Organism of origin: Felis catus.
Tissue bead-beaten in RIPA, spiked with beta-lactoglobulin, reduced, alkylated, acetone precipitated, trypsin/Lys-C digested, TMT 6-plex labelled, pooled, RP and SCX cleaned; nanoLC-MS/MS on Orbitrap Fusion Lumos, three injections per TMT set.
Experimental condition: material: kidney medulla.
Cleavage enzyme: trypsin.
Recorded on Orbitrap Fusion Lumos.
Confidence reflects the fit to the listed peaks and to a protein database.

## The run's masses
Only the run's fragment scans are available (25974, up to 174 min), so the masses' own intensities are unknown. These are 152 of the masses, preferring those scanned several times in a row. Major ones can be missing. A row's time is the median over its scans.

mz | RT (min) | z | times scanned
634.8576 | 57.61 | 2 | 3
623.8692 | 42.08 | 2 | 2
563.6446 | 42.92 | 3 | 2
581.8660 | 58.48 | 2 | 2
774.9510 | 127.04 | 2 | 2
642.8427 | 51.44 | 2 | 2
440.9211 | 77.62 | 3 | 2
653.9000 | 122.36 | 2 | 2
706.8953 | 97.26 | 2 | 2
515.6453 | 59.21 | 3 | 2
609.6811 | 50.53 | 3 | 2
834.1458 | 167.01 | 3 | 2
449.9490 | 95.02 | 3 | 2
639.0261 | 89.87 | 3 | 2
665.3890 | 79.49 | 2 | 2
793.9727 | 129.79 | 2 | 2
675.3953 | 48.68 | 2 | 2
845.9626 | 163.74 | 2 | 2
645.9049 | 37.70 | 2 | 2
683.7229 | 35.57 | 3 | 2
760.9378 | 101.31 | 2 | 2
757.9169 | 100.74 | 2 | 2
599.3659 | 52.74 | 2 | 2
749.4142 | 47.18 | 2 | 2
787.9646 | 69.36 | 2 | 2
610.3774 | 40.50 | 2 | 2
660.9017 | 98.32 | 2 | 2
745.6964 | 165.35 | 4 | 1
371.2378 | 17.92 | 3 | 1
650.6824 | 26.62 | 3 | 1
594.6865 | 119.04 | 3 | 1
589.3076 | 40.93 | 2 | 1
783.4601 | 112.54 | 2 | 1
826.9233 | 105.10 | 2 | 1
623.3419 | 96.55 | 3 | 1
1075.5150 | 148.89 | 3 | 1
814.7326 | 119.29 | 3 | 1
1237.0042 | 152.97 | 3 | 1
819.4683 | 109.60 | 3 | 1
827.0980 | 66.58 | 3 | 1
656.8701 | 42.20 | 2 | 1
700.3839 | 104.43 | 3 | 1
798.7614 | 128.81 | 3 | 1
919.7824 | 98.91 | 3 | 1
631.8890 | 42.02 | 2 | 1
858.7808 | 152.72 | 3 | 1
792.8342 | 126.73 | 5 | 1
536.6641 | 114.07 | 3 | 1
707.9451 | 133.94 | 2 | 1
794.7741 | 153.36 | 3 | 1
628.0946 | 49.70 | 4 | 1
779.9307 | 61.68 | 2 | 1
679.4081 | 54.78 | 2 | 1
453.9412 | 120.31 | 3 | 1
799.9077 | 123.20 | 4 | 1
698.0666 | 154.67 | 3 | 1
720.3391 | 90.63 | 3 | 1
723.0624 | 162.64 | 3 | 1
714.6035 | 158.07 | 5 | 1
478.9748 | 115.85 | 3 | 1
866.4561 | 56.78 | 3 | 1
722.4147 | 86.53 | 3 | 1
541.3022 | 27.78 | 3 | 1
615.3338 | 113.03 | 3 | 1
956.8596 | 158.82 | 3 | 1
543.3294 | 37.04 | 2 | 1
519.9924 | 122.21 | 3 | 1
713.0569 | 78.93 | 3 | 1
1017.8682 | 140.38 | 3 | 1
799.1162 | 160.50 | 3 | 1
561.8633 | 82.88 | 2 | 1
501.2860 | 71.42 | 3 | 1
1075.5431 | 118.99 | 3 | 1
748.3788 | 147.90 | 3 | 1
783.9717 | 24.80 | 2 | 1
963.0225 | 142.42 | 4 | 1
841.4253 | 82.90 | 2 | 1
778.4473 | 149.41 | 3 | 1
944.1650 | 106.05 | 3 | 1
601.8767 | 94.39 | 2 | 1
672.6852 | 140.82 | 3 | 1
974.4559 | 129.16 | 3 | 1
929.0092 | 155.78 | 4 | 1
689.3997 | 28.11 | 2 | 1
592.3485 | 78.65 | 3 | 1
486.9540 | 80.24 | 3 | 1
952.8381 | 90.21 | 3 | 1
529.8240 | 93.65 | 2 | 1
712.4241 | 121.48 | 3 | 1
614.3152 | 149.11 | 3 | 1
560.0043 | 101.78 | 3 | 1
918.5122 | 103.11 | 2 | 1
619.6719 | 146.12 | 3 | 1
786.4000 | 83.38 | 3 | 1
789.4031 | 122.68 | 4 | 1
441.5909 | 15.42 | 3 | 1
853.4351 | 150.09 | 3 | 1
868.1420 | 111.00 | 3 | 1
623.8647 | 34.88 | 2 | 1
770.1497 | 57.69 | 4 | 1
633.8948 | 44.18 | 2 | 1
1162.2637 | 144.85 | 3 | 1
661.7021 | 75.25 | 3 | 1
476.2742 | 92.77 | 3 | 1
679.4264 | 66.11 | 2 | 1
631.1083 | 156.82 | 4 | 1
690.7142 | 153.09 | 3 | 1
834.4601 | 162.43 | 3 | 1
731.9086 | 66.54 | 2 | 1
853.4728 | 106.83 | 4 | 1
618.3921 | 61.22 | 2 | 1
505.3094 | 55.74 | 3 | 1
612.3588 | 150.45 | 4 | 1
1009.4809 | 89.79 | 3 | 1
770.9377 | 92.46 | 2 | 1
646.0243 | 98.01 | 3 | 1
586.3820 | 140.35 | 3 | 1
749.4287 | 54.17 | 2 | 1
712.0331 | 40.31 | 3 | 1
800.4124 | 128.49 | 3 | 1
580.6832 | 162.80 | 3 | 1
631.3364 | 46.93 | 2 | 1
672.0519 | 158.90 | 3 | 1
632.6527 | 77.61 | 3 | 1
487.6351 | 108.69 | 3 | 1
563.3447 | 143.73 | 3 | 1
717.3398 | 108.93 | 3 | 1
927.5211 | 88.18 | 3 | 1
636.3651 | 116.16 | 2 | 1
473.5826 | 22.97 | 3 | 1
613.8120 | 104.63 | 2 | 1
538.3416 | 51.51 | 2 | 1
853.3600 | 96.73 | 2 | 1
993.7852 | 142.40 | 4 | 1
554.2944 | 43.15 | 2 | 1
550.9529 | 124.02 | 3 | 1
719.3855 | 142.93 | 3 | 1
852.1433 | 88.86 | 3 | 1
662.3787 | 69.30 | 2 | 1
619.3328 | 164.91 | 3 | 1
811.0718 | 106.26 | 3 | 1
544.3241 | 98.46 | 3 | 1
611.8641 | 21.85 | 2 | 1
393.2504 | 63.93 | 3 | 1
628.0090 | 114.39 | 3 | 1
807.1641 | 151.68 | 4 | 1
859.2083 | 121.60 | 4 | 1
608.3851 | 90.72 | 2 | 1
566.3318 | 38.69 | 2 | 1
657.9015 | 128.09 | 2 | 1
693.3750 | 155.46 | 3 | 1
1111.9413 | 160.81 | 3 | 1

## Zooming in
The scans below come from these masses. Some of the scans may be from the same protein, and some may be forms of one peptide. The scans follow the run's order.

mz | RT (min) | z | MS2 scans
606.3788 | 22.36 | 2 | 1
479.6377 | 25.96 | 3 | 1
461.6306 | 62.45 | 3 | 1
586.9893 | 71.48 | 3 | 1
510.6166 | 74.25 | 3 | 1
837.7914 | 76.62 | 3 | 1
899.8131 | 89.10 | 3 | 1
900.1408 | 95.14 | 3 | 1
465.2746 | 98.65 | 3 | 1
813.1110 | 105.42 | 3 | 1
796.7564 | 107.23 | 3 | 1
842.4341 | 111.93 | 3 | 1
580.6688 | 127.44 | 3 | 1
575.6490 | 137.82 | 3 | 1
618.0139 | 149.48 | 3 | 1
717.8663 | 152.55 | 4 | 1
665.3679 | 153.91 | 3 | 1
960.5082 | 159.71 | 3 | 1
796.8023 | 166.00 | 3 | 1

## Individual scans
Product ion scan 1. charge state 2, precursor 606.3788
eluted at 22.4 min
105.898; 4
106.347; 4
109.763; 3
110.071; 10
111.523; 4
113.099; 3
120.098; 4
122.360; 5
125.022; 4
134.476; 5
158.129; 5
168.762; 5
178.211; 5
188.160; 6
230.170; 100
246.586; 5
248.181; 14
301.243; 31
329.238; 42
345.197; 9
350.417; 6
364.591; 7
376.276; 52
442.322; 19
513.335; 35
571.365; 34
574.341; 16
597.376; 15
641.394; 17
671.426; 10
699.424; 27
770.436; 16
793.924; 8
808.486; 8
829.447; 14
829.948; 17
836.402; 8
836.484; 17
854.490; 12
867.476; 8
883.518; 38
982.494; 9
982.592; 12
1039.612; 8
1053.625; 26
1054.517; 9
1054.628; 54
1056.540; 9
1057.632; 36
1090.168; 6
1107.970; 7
Ion assignments: tag ion (230.17) | y1 (376.28) | b1 (329.24) | y6 (883.52) | y2 (513.34) | a1 (301.24) | b5 (699.42) | b6 (836.48) | precursor-H2O^2 (597.38) | H immonium (110.07) | a5 (671.43) | a6 (808.49)
Match: (tmt)-VSPSVHK(tmt)
Est. probability: 70%
Alternative assignments: n/a
Protein: Histone deacetylase (HDAC4, A0ABI7WY27), if the peptide is right

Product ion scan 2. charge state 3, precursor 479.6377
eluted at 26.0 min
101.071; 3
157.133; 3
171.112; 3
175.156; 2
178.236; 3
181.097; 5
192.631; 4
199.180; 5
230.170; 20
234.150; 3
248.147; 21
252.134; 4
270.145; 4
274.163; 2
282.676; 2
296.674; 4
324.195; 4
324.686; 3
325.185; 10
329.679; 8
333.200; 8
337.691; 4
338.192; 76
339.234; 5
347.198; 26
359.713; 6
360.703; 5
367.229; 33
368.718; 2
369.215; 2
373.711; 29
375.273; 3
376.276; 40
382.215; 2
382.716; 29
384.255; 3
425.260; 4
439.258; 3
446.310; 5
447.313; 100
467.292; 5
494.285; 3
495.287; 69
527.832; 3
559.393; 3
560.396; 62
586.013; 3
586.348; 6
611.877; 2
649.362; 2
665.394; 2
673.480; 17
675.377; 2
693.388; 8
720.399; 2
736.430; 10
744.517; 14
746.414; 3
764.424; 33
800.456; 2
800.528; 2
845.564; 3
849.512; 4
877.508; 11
Ion assignments: y2 (447.31) | b4-H2O^2 (338.19) | b2 (495.29) | y3 (560.40) | y1 (376.28) | b5 (764.42) | b1 (367.23) | b5-H2O^2 (373.71) | b5^2 (382.72) | b4^2 (347.20) | b2^2 (248.15) | tag ion (230.17) | y4 (673.48) | y5 (744.52) | b6 (877.51) | a5 (736.43) | b4 (693.39) | a1 (339.23) | a2 (467.29) | internal PTA (270.15) | b3^2 (296.67) | internal PTA-H2O (252.13) | a6 (849.51) | y6 (845.56) | Q immonium (101.07) | b5-H2O (746.41) | b6^2 (439.26) | a4 (665.39) | b4-H2O (675.38)
Match: (tmt)-HQPTAIIAK(tmt)
Est. probability: 99%
Alternative assignments: n/a
Protein: Transketolase (TKT, A0ABI7YVR3)

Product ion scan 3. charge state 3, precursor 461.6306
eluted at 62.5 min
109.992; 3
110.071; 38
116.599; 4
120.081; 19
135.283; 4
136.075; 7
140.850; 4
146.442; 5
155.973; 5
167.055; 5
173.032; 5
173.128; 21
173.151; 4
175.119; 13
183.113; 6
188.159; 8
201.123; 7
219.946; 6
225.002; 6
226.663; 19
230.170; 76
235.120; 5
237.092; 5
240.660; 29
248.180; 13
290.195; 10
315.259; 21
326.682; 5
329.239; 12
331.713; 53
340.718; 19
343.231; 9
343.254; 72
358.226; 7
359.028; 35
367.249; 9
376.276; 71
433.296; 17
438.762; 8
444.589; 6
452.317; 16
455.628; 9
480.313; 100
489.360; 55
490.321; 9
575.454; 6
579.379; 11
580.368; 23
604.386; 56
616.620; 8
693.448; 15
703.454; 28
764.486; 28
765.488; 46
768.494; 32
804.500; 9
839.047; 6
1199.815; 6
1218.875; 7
Ion assignments: b2 (480.31) | tag ion (230.17) | b1 (343.25) | y1 (376.28) | y3 (604.39) | y2 (489.36) | b4-H2O^2 (331.71) | H immonium (110.07) | b2^2 (240.66) | y4 (703.45) | a1 (315.26) | internal VT-CO (173.13) | b4^2 (340.72) | a2 (452.32) | b3 (579.38) | b3^2 (290.20) | precursor-H2O^3 (455.63) | y5 (804.50) | b6-H2O^2 (438.76) | internal VT (201.12) | internal VT-H2O (183.11)
Match: (tmt)-IHVTVDLK(tmt)
Est. probability: 99%
Alternative assignments: n/a
Protein: GDP-mannose 4,6-dehydratase (GMDS, A0ABI7ZTM2)

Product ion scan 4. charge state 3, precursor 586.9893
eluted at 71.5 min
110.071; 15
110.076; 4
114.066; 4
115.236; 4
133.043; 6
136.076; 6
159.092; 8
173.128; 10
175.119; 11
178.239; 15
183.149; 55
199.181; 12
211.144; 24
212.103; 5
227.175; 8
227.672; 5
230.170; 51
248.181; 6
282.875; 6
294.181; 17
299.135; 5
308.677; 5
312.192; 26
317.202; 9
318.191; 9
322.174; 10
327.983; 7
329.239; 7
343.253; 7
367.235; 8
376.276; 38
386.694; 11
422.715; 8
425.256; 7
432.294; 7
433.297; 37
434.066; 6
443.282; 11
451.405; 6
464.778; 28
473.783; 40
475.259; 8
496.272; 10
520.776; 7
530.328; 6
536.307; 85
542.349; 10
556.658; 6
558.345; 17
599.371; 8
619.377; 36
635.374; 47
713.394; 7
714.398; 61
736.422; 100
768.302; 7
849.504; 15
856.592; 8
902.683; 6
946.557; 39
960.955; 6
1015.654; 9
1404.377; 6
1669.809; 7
Ion assignments: b5 (714.40) | tag ion (230.17) | y1 (376.28) | y2 (433.30) | y3 (619.38) | b2 (443.28) | b3 (542.35) | b4 (599.37) | W immonium (159.09) | b1 (329.24) | internal PNS (299.14)
Match: (tmt)-VNVGDPNSQWGK(tmt)
Est. probability: 99%
Alternative assignments: n/a
Protein: Complement C2 (C2, A0ABI7YSI3)

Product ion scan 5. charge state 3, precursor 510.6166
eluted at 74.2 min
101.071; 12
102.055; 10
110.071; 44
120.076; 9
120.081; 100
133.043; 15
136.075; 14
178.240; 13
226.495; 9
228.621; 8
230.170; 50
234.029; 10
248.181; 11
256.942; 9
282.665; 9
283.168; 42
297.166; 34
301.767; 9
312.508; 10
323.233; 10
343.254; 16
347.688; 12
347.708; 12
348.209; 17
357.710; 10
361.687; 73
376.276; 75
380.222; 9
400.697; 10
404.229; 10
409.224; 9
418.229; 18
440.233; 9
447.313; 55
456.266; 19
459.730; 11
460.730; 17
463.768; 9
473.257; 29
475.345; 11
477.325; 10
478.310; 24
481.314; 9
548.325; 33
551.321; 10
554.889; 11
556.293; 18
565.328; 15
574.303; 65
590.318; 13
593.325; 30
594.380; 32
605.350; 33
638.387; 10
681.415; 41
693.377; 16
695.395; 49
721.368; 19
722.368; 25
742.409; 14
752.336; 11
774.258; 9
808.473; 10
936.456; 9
Ion assignments: F immonium (120.08) | y1 (376.28) | b4 (574.30) | y2 (447.31) | tag ion (230.17) | y4 (681.42) | y3 (594.38) | b3 (473.26) | b5 (721.37) | b4-H2O (556.29) | a5 (693.38) | Q immonium (101.07) | b7 (936.46)
Match: (tmt)-AGDTFQSFAK(tmt)
Est. probability: 99%
Alternative assignments: n/a
Protein: Deoxyribonuclease-2-alpha (DNASE2, A0ABI8ARS7)

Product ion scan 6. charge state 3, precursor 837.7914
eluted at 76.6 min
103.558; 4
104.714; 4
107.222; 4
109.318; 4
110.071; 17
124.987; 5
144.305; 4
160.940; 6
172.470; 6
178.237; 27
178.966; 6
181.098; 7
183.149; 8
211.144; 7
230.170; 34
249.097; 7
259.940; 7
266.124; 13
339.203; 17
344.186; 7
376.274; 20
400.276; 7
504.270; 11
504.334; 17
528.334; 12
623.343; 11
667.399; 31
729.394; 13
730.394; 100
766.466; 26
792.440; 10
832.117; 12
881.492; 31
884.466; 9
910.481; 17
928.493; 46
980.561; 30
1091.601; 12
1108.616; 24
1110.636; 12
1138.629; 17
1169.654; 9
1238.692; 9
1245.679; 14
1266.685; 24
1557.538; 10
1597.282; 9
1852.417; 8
Ion assignments: b5 (730.39) | b7 (928.49) | tag ion (230.17) | y3 (667.40) | y5 (881.49) | y6 (980.56) | y4 (766.47) | b10 (1266.69) | y7 (1108.62) | y1 (376.27) | y2 (504.33) | H immonium (110.07) | b9 (1138.63) | internal PLQ (339.20) | b7-H2O (910.48) | y8 (1245.68) | internal QH (266.12) | b3 (528.33) | y7-NH3 (1091.60) | a9 (1110.64) | precursor-NH3^3 (832.12) | y8^2 (623.34) | y11^2 (792.44) | a10 (1238.69) | internal PL-CO (183.15) | b2 (400.28) | internal PL (211.14)
Match: (tmt)-LGQSDPTPLQHQVDVYQK(tmt)
Est. probability: 99%
Alternative assignments: n/a
Protein: Transketolase (TKT, A0ABI7YVR3)

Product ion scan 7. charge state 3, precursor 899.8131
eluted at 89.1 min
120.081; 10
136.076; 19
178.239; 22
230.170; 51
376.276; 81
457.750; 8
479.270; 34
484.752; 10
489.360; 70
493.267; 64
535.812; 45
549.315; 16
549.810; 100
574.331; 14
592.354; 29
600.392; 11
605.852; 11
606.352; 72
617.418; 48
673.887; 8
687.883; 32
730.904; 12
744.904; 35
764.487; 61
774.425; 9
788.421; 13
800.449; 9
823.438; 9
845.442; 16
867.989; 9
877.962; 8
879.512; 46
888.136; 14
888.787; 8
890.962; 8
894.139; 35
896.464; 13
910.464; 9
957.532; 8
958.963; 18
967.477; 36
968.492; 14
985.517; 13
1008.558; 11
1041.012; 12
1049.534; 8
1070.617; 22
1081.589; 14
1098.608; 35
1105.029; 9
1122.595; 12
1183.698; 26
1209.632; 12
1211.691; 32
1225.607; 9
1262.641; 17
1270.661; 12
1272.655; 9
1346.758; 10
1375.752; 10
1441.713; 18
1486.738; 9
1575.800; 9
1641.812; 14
Ion assignments: b8^2 (549.81) | y1 (376.28) | b9^2 (606.35) | y2 (489.36) | b7^2 (493.27) | y4 (764.49) | tag ion (230.17) | y3 (617.42) | y5 (879.51) | b15^2 (967.48) | precursor-NH3^3 (894.14) | b11^2 (744.90) | b8 (1098.61) | b10^2 (687.88) | b9 (1211.69) | a9 (1183.70) | a8 (1070.62) | Y immonium (136.08) | b15-NH3^2 (958.96) | b13^2 (845.44) | b7-NH3 (968.49) | b8-NH3 (1081.59) | b12^2 (788.42) | y7 (1122.60) | y8 (1209.63) | b16^2 (1041.01) | y3-NH3 (600.39) | y6 (1008.56) | b7-NH3^2 (484.75) | F immonium (120.08) | b5 (800.45) | y10 (1486.74) | b6^2 (457.75)
Match: (tmt)-TSRPENAIIYNSNEDFQIK(tmt)
Est. probability: 99%
Alternative assignments: n/a
Protein: Transketolase (TKT, A0ABI7YVR3)

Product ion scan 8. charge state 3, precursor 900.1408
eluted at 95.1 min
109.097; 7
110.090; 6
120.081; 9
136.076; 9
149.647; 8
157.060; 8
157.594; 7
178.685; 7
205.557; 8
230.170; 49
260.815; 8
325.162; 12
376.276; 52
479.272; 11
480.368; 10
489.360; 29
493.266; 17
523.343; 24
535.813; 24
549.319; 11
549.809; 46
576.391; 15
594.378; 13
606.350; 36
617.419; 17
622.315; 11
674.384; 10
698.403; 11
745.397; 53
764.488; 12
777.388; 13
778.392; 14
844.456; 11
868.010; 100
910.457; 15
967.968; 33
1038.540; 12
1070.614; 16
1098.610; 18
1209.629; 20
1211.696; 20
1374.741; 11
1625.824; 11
Compared with scan 7, the neutral mass is about 0.98 Da heavier. The peaks in common include that scan's b8^2, b9, b9^2, y1, y2, y3, y4 and y8. Moved by the same mass, divided by the ion's charge: that scan's b11^2 to 745.40, b15^2 to 967.97.
Ion assignments: b11^2 (745.40) | y1 (376.28) | tag ion (230.17) | b8^2 (549.81) | b9^2 (606.35) | b15^2 (967.97) | y2 (489.36) | y8 (1209.63) | b9 (1211.70) | b8 (1098.61) | b7^2 (493.27) | y3 (617.42) | a8 (1070.61) | b14^2 (910.46) | y4 (764.49) | F immonium (120.08) | Y immonium (136.08)
Match: (tmt)-TSRPENAIIYN(deam)SNEDFQIK(tmt)
Est. probability: 98%
Alternative assignments: n/a
Protein: Transketolase (TKT, A0ABI7YVR3)

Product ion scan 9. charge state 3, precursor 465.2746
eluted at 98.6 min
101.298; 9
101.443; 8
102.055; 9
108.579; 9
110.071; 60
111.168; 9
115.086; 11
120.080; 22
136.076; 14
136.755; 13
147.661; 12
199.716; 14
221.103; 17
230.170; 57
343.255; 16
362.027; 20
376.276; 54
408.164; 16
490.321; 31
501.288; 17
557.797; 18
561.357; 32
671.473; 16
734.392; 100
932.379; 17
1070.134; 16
Ion assignments: b4 (734.39) | tag ion (230.17) | y1 (376.28) | y3 (561.36) | b2 (490.32) | F immonium (120.08) | b1 (343.26) | E immonium (102.06)
Match: (tmt)-LFEDVANK(tmt)
Est. probability: 98%
Alternative assignments: n/a
Protein: Ubiquitin carboxyl-terminal hydrolase 47 (USP47, A0ABI7XNR2)

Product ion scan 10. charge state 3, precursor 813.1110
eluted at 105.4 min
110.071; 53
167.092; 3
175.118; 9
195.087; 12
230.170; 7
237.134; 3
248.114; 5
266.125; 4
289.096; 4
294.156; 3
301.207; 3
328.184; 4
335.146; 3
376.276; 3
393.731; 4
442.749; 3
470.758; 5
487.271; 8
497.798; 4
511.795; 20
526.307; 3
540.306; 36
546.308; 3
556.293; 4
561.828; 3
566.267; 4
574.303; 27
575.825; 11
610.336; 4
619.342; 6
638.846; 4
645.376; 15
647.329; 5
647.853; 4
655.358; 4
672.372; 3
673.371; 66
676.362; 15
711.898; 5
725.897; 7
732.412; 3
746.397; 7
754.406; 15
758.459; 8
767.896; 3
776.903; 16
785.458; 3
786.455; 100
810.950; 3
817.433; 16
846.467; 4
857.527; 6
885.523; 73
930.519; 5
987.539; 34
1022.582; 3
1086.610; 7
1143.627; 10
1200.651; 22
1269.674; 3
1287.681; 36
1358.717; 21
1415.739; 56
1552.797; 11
Ion assignments: b6 (786.46) | b7 (885.52) | b5 (673.37) | y15 (1415.74) | H immonium (110.07) | b9^2 (540.31) | y13 (1287.68) | y9 (987.54) | b4 (574.30) | y12 (1200.65) | y14 (1358.72) | b8^2 (511.80) | y16^2 (776.90) | y7 (817.43) | a5 (645.38) | b13^2 (676.36) | b15^2 (754.41) | internal HG (195.09) | b10^2 (575.83) | y16 (1552.80) | y11 (1143.63) | y1 (175.12) | b3 (487.27) | a6 (758.46) | tag ion (230.17) | y10 (1086.61) | b14^2 (725.90) | y6 (746.40) | a7 (857.53) | b11^2 (619.34) | y5 (647.33) | y8 (930.52) | b17^2 (846.47) | b5-H2O (655.36) | b11-H2O^2 (610.34) | b12-H2O^2 (638.85) | internal C(cam)Q (289.10) | internal HGA (266.13) | b12^2 (647.85) | b4-H2O (556.29) | b16^2 (810.95) | internal VH (237.13) | internal VHG (294.16) | a4 (546.31) | y16-H2O^2 (767.90) | y13-H2O (1269.67) | b1 (301.21) | internal HG-CO (167.09) | b8 (1022.58)
Match: (tmt)-AGESVLVHGASGGVGLAVC(cam)QIAR
Est. probability: 99%
Alternative assignments: n/a
Protein: Enoyl reductase (ER) domain-containing protein (CRYZ, A0ABI7XTE9)

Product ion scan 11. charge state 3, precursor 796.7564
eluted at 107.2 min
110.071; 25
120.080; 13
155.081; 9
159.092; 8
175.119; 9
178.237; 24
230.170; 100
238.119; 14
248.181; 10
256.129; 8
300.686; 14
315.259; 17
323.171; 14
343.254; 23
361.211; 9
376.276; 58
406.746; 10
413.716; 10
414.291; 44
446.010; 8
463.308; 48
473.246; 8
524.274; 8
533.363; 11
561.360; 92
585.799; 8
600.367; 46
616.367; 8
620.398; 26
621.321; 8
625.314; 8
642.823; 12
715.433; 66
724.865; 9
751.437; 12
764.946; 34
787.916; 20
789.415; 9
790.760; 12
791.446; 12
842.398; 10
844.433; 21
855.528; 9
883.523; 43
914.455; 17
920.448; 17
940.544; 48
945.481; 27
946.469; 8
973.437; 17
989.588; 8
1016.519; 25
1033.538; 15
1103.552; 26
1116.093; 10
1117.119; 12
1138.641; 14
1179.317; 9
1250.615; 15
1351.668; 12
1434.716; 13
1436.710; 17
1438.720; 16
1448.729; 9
Ion assignments: tag ion (230.17) | b3 (561.36) | b5 (715.43) | y1 (376.28) | b8 (940.54) | y2 (463.31) | y3 (600.37) | b2 (414.29) | b7 (883.52) | y6 (945.48) | y8 (1103.55) | y7 (1016.52) | H immonium (110.07) | b1 (343.25) | y5 (844.43) | a1 (315.26) | y16^2 (914.46) | y9 (1250.62) | internal PGPA (323.17) | y3^2 (300.69) | b10 (1138.64) | internal GPT-H2O (238.12) | F immonium (120.08) | precursor-H2O^3 (790.76) | y10 (1351.67) | a3 (533.36) | y5-H2O^2 (413.72) | internal PG (155.08) | y11^2 (724.87) | a7 (855.53) | y11 (1448.73) | y6^2 (473.25) | internal GPT (256.13)
Match: (tmt)-IAFPGPAGPTFSATEDHSK(tmt)
Est. probability: 99%
Alternative assignments: n/a
Protein: Deoxyribonuclease-2-alpha (DNASE2, A0ABI8ARS7)
Probably mixed in: (tmt)-YNNPAMLHNIDQEMLK(tmt) (3+), giving y3 (620.40) | b3 (621.32) | b6 (920.45) | b7 (1033.54)

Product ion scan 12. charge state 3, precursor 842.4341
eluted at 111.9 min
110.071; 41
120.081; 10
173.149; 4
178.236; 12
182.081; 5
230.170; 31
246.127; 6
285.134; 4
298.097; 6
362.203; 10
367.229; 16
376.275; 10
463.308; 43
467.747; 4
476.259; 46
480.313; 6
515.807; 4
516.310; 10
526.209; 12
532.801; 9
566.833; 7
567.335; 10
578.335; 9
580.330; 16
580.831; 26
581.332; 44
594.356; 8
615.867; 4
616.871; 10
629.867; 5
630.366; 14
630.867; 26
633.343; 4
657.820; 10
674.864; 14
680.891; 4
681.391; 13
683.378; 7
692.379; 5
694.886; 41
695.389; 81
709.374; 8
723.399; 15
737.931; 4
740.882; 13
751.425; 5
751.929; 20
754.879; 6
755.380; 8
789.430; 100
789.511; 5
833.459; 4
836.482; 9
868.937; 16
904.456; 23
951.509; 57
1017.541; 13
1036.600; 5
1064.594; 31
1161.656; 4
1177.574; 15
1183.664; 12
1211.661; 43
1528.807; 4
Ion assignments: y5 (789.43) | b6 (951.51) | b6^2 (476.26) | y2 (463.31) | b8 (1211.66) | H immonium (110.07) | tag ion (230.17) | b7 (1064.59) | y6 (904.46) | b1 (367.23) | b12^2 (868.94) | y8 (1177.57) | b4 (723.40) | b9^2 (674.86) | y7 (1017.54) | a8 (1183.66) | internal HC(cam)ID (526.21) | y1 (376.28) | b4^2 (362.20) | y9^2 (657.82) | F immonium (120.08) | b5 (836.48) | y3 (578.34) | b7^2 (532.80) | b10^2 iso1 (755.38) | b3 (594.36) | b10^2 (754.88) | internal HC(cam) (298.10) | b2 (480.31) | a7 (1036.60) | y4 (692.38) | b6-NH3^2 (467.75) | internal FH (285.13)
Match: (tmt)-HLNEIDLFHC(cam)IDPNDSK(tmt)
Est. probability: 99%
Alternative assignments: n/a
Protein: Prostaglandin E synthase 3 (PTGES3, A0ABI7X6Q5)

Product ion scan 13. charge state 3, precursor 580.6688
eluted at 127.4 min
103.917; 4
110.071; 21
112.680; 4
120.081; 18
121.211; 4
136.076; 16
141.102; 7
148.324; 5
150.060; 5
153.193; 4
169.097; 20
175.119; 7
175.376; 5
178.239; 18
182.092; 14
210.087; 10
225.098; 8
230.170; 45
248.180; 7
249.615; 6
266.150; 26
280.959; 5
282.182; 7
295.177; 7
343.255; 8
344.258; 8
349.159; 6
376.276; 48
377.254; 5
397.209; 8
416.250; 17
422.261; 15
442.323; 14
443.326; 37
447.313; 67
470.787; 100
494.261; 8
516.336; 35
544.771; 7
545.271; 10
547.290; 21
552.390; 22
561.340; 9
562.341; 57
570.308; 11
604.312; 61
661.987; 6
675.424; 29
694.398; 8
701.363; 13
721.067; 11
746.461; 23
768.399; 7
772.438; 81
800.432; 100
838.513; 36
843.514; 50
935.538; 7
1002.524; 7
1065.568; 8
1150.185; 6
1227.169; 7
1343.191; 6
Ion assignments: y7^2 (470.79) | b5 (800.43) | a5 (772.44) | y2 (447.31) | b3 (604.31) | y3 (562.34) | y6 (843.51) | y1 (376.28) | tag ion (230.17) | y4 (675.42) | internal PPA (266.15) | y5 (746.46) | b2 (547.29) | internal PA (169.10) | b1 (416.25) | y6^2 (422.26) | b4 (701.36) | internal PPAIN(deam) (494.26) | b8 (1065.57) | internal PAIN(deam) (397.21) | internal PAI (282.18) | internal PA-CO (141.10)
Match: (tmt)-WMGPVPPAIN(deam)AK(tmt)
Est. probability: 99%
Alternative assignments: n/a
Protein: Glutathione S-transferase kappa (GSTK1, A0ABI7Y9Q5)

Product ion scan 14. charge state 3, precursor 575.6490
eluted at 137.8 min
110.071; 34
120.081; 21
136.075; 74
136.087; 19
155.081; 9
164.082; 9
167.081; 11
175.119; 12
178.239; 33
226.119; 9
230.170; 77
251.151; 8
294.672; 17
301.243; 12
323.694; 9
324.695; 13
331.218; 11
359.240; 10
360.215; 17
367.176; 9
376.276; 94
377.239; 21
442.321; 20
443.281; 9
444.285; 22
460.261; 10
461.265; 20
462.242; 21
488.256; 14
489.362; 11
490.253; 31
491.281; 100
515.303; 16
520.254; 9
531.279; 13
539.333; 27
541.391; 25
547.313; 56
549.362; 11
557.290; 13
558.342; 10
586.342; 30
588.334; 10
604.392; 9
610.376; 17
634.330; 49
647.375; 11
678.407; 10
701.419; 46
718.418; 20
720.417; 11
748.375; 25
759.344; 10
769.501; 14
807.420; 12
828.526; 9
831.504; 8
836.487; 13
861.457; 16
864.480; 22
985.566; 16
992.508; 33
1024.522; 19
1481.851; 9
Ion assignments: b2 (491.28) | tag ion (230.17) | Y immonium (136.08) | y5 (634.33) | b4 (701.42) | y6 (748.38) | b5 (864.48) | b1 (377.24) | F immonium (120.08) | y8 (1024.52) | y7 (861.46) | a5 (836.49) | y1 (175.12) | b3 (588.33) | y4-NH3 (520.25)
Match: (tmt)-FNPLYLNPQSFR
Est. probability: 99%
Alternative assignments: n/a
Protein: Peptidase M20 dimerisation domain-containing protein (PM20D1, A0ABI7XTH0)

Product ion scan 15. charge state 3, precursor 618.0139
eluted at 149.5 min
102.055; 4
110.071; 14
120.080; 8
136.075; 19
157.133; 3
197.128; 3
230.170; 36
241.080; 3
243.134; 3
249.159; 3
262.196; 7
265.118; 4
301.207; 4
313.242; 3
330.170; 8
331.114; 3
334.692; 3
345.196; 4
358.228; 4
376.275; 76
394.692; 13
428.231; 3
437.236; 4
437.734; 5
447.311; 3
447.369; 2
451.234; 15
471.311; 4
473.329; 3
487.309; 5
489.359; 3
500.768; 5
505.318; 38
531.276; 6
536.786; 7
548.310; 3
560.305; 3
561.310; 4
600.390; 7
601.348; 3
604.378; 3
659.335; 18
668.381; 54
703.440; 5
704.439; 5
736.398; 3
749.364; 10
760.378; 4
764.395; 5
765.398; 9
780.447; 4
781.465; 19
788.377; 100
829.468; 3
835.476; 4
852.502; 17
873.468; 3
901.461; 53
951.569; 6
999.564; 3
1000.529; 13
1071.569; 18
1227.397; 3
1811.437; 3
Ion assignments: b4 (788.38) | y1 (376.28) | y3 (668.38) | b5 (901.46) | y2 (505.32) | tag ion (230.17) | Y immonium (136.08) | y4 (781.47) | b3 (659.34) | b7 (1071.57) | y5 (852.50) | b6 (1000.53) | y6 (951.57) | b2 (531.28) | y2-H2O (487.31) | a4 (760.38) | y5-NH3 (835.48) | b1 (345.20) | E immonium (102.06) | a5 (873.47) | internal EI (243.13) | y3^2 (334.69)
Match: (tmt)-DWQEIVALYEK(tmt)
Est. probability: 99%
Alternative assignments: n/a
Protein: CDK5 regulatory subunit associated protein 3 (CDK5RAP3, A0ABI8AJ81)

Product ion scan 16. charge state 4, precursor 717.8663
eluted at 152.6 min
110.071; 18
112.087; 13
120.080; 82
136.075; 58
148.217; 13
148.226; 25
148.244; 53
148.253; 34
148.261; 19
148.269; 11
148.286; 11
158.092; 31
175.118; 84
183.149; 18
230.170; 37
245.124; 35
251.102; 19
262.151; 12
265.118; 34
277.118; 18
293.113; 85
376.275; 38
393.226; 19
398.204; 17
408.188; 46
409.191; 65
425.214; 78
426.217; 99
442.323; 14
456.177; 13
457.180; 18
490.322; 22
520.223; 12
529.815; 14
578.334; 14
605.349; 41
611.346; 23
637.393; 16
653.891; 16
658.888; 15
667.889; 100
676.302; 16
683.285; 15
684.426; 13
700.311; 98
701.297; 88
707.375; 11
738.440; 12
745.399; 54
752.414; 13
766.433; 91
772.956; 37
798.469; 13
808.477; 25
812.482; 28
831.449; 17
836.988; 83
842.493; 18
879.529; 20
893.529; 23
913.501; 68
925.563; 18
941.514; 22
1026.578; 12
Ion assignments: b4 (766.43) | F immonium (120.08) | b5 (913.50) | y6 (745.40) | tag ion (230.17) | b2 (490.32) | y8 (941.51) | H immonium (110.07) | y3 (398.20) | b3 (637.39) | b6 (1026.58) | a4 (738.44)
Match: (tmt)-FIFEFIQNADTDQEPVPHLHEL
Est. probability: 90%
Alternative assignments: n/a
Protein: Peptidase M20 dimerisation domain-containing protein (PM20D1, A0ABI7XTH0)

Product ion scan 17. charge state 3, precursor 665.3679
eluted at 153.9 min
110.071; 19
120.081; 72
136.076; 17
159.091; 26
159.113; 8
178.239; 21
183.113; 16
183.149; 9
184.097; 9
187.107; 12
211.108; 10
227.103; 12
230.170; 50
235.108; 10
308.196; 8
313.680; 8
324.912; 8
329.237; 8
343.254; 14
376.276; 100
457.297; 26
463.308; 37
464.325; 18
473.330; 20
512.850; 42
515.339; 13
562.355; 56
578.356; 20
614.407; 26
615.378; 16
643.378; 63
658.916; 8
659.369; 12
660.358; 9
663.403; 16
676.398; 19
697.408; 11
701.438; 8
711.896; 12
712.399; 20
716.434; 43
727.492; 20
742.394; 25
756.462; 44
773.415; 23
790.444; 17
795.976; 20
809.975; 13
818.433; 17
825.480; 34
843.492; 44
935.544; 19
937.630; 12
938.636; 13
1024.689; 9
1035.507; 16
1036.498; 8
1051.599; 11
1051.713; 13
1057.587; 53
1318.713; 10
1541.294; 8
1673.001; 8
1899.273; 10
Ion assignments: y1 (376.28) | F immonium (120.08) | b3 (643.38) | y2 (562.36) | b7 (1057.59) | tag ion (230.17) | b4 (756.46) | b5 (843.49) | b5-H2O (825.48) | b2 (457.30) | W immonium (159.09) | y4-NH3 (773.42) | y3 (676.40) | y4 (790.44) | a3 (615.38) | y6-NH3 (1035.51) | b1 (343.25) | precursor-H2O^3 (659.37) | internal SV (187.11) | internal SV-CO (159.11)
Match: (tmt)-LNWLSVDFNNWK(tmt)
Est. probability: 99%
Alternative assignments: n/a
Protein: Prostaglandin E synthase 3 (PTGES3, A0ABI7X6Q5)

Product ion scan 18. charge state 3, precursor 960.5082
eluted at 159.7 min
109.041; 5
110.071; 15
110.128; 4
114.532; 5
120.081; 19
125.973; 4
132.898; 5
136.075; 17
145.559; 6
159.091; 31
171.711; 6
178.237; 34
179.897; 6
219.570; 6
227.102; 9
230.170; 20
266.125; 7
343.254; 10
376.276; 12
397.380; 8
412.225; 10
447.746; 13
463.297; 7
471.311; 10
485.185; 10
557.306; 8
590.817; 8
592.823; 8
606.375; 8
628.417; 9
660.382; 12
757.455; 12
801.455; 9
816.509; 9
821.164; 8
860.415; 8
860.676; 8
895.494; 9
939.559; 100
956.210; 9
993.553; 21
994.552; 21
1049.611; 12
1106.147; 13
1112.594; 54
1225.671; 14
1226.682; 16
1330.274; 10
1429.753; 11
Ion assignments: y9 (1112.59) | W immonium (159.09) | b10 iso1 (994.55) | b10 (993.55) | F immonium (120.08) | Y immonium (136.08) | y10 iso1 (1226.68) | H immonium (110.07) | y10 (1225.67) | b9^2 (447.75) | y6 (757.46) | b7 (660.38) | y12 (1429.75) | b8^2 (412.23) | internal PEEE (485.19) | y5 (628.42) | b3 (266.13)
Match: GHAAPILYAVWAEAGFLPEEELLNLR
Est. probability: 90%
Alternative assignments: n/a
Protein: Transketolase (TKT, A0ABI7YVR3)

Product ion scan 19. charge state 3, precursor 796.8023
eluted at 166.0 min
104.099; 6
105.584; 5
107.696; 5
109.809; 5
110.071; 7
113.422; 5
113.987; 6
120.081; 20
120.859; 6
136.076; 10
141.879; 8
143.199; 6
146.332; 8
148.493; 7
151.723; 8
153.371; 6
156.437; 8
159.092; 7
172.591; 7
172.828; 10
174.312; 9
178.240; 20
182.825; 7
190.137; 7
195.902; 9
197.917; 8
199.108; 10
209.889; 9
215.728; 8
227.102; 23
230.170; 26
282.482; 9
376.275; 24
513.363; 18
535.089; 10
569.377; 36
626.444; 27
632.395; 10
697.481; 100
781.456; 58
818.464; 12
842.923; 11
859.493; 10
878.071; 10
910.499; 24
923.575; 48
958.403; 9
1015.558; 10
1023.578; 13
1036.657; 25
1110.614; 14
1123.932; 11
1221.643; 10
Ion assignments: b5 (697.48) | y7 (781.46) | b7 (923.58) | y5 (569.38) | b4 (626.44) | tag ion (230.17) | b8 (1036.66) | y8 (910.50) | internal PE (227.10) | b3 (513.36) | y10 (1110.61) | y9 (1023.58) | y11-H2O (1221.64) | internal PE-CO (199.11)
Match: (tmt)-ALVLAPELLESLEPDLPALR
Est. probability: 99%
Alternative assignments: n/a
Protein: long-chain-fatty-acid--CoA ligase (SLC27A3, A0ABI7WR26)

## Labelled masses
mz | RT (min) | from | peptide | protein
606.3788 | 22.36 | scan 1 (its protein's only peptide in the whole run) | (tmt)-VSPSVHK(tmt) (uncertain) | HDAC4, if the peptide is right (rests on one peptide)
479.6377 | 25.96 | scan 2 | (tmt)-HQPTAIIAK(tmt) | TKT
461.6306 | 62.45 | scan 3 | (tmt)-IHVTVDLK(tmt) | GMDS
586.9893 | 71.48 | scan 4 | (tmt)-VNVGDPNSQWGK(tmt) | Complement C2 (A0ABI7YSI3)
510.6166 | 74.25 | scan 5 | (tmt)-AGDTFQSFAK(tmt) | DNASE2
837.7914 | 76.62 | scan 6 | (tmt)-LGQSDPTPLQHQVDVYQK(tmt) | TKT
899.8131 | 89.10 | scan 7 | (tmt)-TSRPENAIIYNSNEDFQIK(tmt) | TKT
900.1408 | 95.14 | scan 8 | (tmt)-TSRPENAIIYN(deam)SNEDFQIK(tmt) | TKT
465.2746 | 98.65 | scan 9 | (tmt)-LFEDVANK(tmt) | USP47
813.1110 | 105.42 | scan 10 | (tmt)-AGESVLVHGASGGVGLAVC(cam)QIAR | CRYZ
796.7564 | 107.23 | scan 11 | (tmt)-IAFPGPAGPTFSATEDHSK(tmt) | DNASE2
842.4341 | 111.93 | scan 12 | (tmt)-HLNEIDLFHC(cam)IDPNDSK(tmt) | PTGES3
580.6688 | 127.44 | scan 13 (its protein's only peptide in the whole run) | (tmt)-WMGPVPPAIN(deam)AK(tmt) | GSTK1 (rests on one peptide)
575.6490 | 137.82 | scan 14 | (tmt)-FNPLYLNPQSFR | PM20D1
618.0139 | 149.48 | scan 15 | (tmt)-DWQEIVALYEK(tmt) | CDK5RAP3
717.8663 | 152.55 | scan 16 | (tmt)-FIFEFIQNADTDQEPVPHLHEL | PM20D1
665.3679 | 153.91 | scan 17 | (tmt)-LNWLSVDFNNWK(tmt) | PTGES3
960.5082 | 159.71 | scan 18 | GHAAPILYAVWAEAGFLPEEELLNLR | TKT
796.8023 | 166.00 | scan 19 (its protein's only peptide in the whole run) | (tmt)-ALVLAPELLESLEPDLPALR | SLC27A3 (rests on one peptide)

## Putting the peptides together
- Scans 2, 6, 7, 8 and 18: 4 peptides of Transketolase (TKT, A0ABI7YVR3). These scans cover residues 76-101, 250-267, 296-304 and 535-553 of its 686 residues.
- Scans 5 and 11: 2 peptides of Deoxyribonuclease-2-alpha (DNASE2, A0ABI8ARS7). These scans cover residues 265-274 and 323-341 of its 416 residues.
- Scans 12 and 17: 2 peptides of Prostaglandin E synthase 3 (PTGES3, A0ABI7X6Q5). These scans cover residues 53-69 and 100-111 of its 164 residues.
- Scans 14 and 16: 2 peptides of Peptidase M20 dimerisation domain-containing protein (PM20D1, A0ABI7XTH0). These scans cover residues 451-462 and 482-503 of its 503 residues.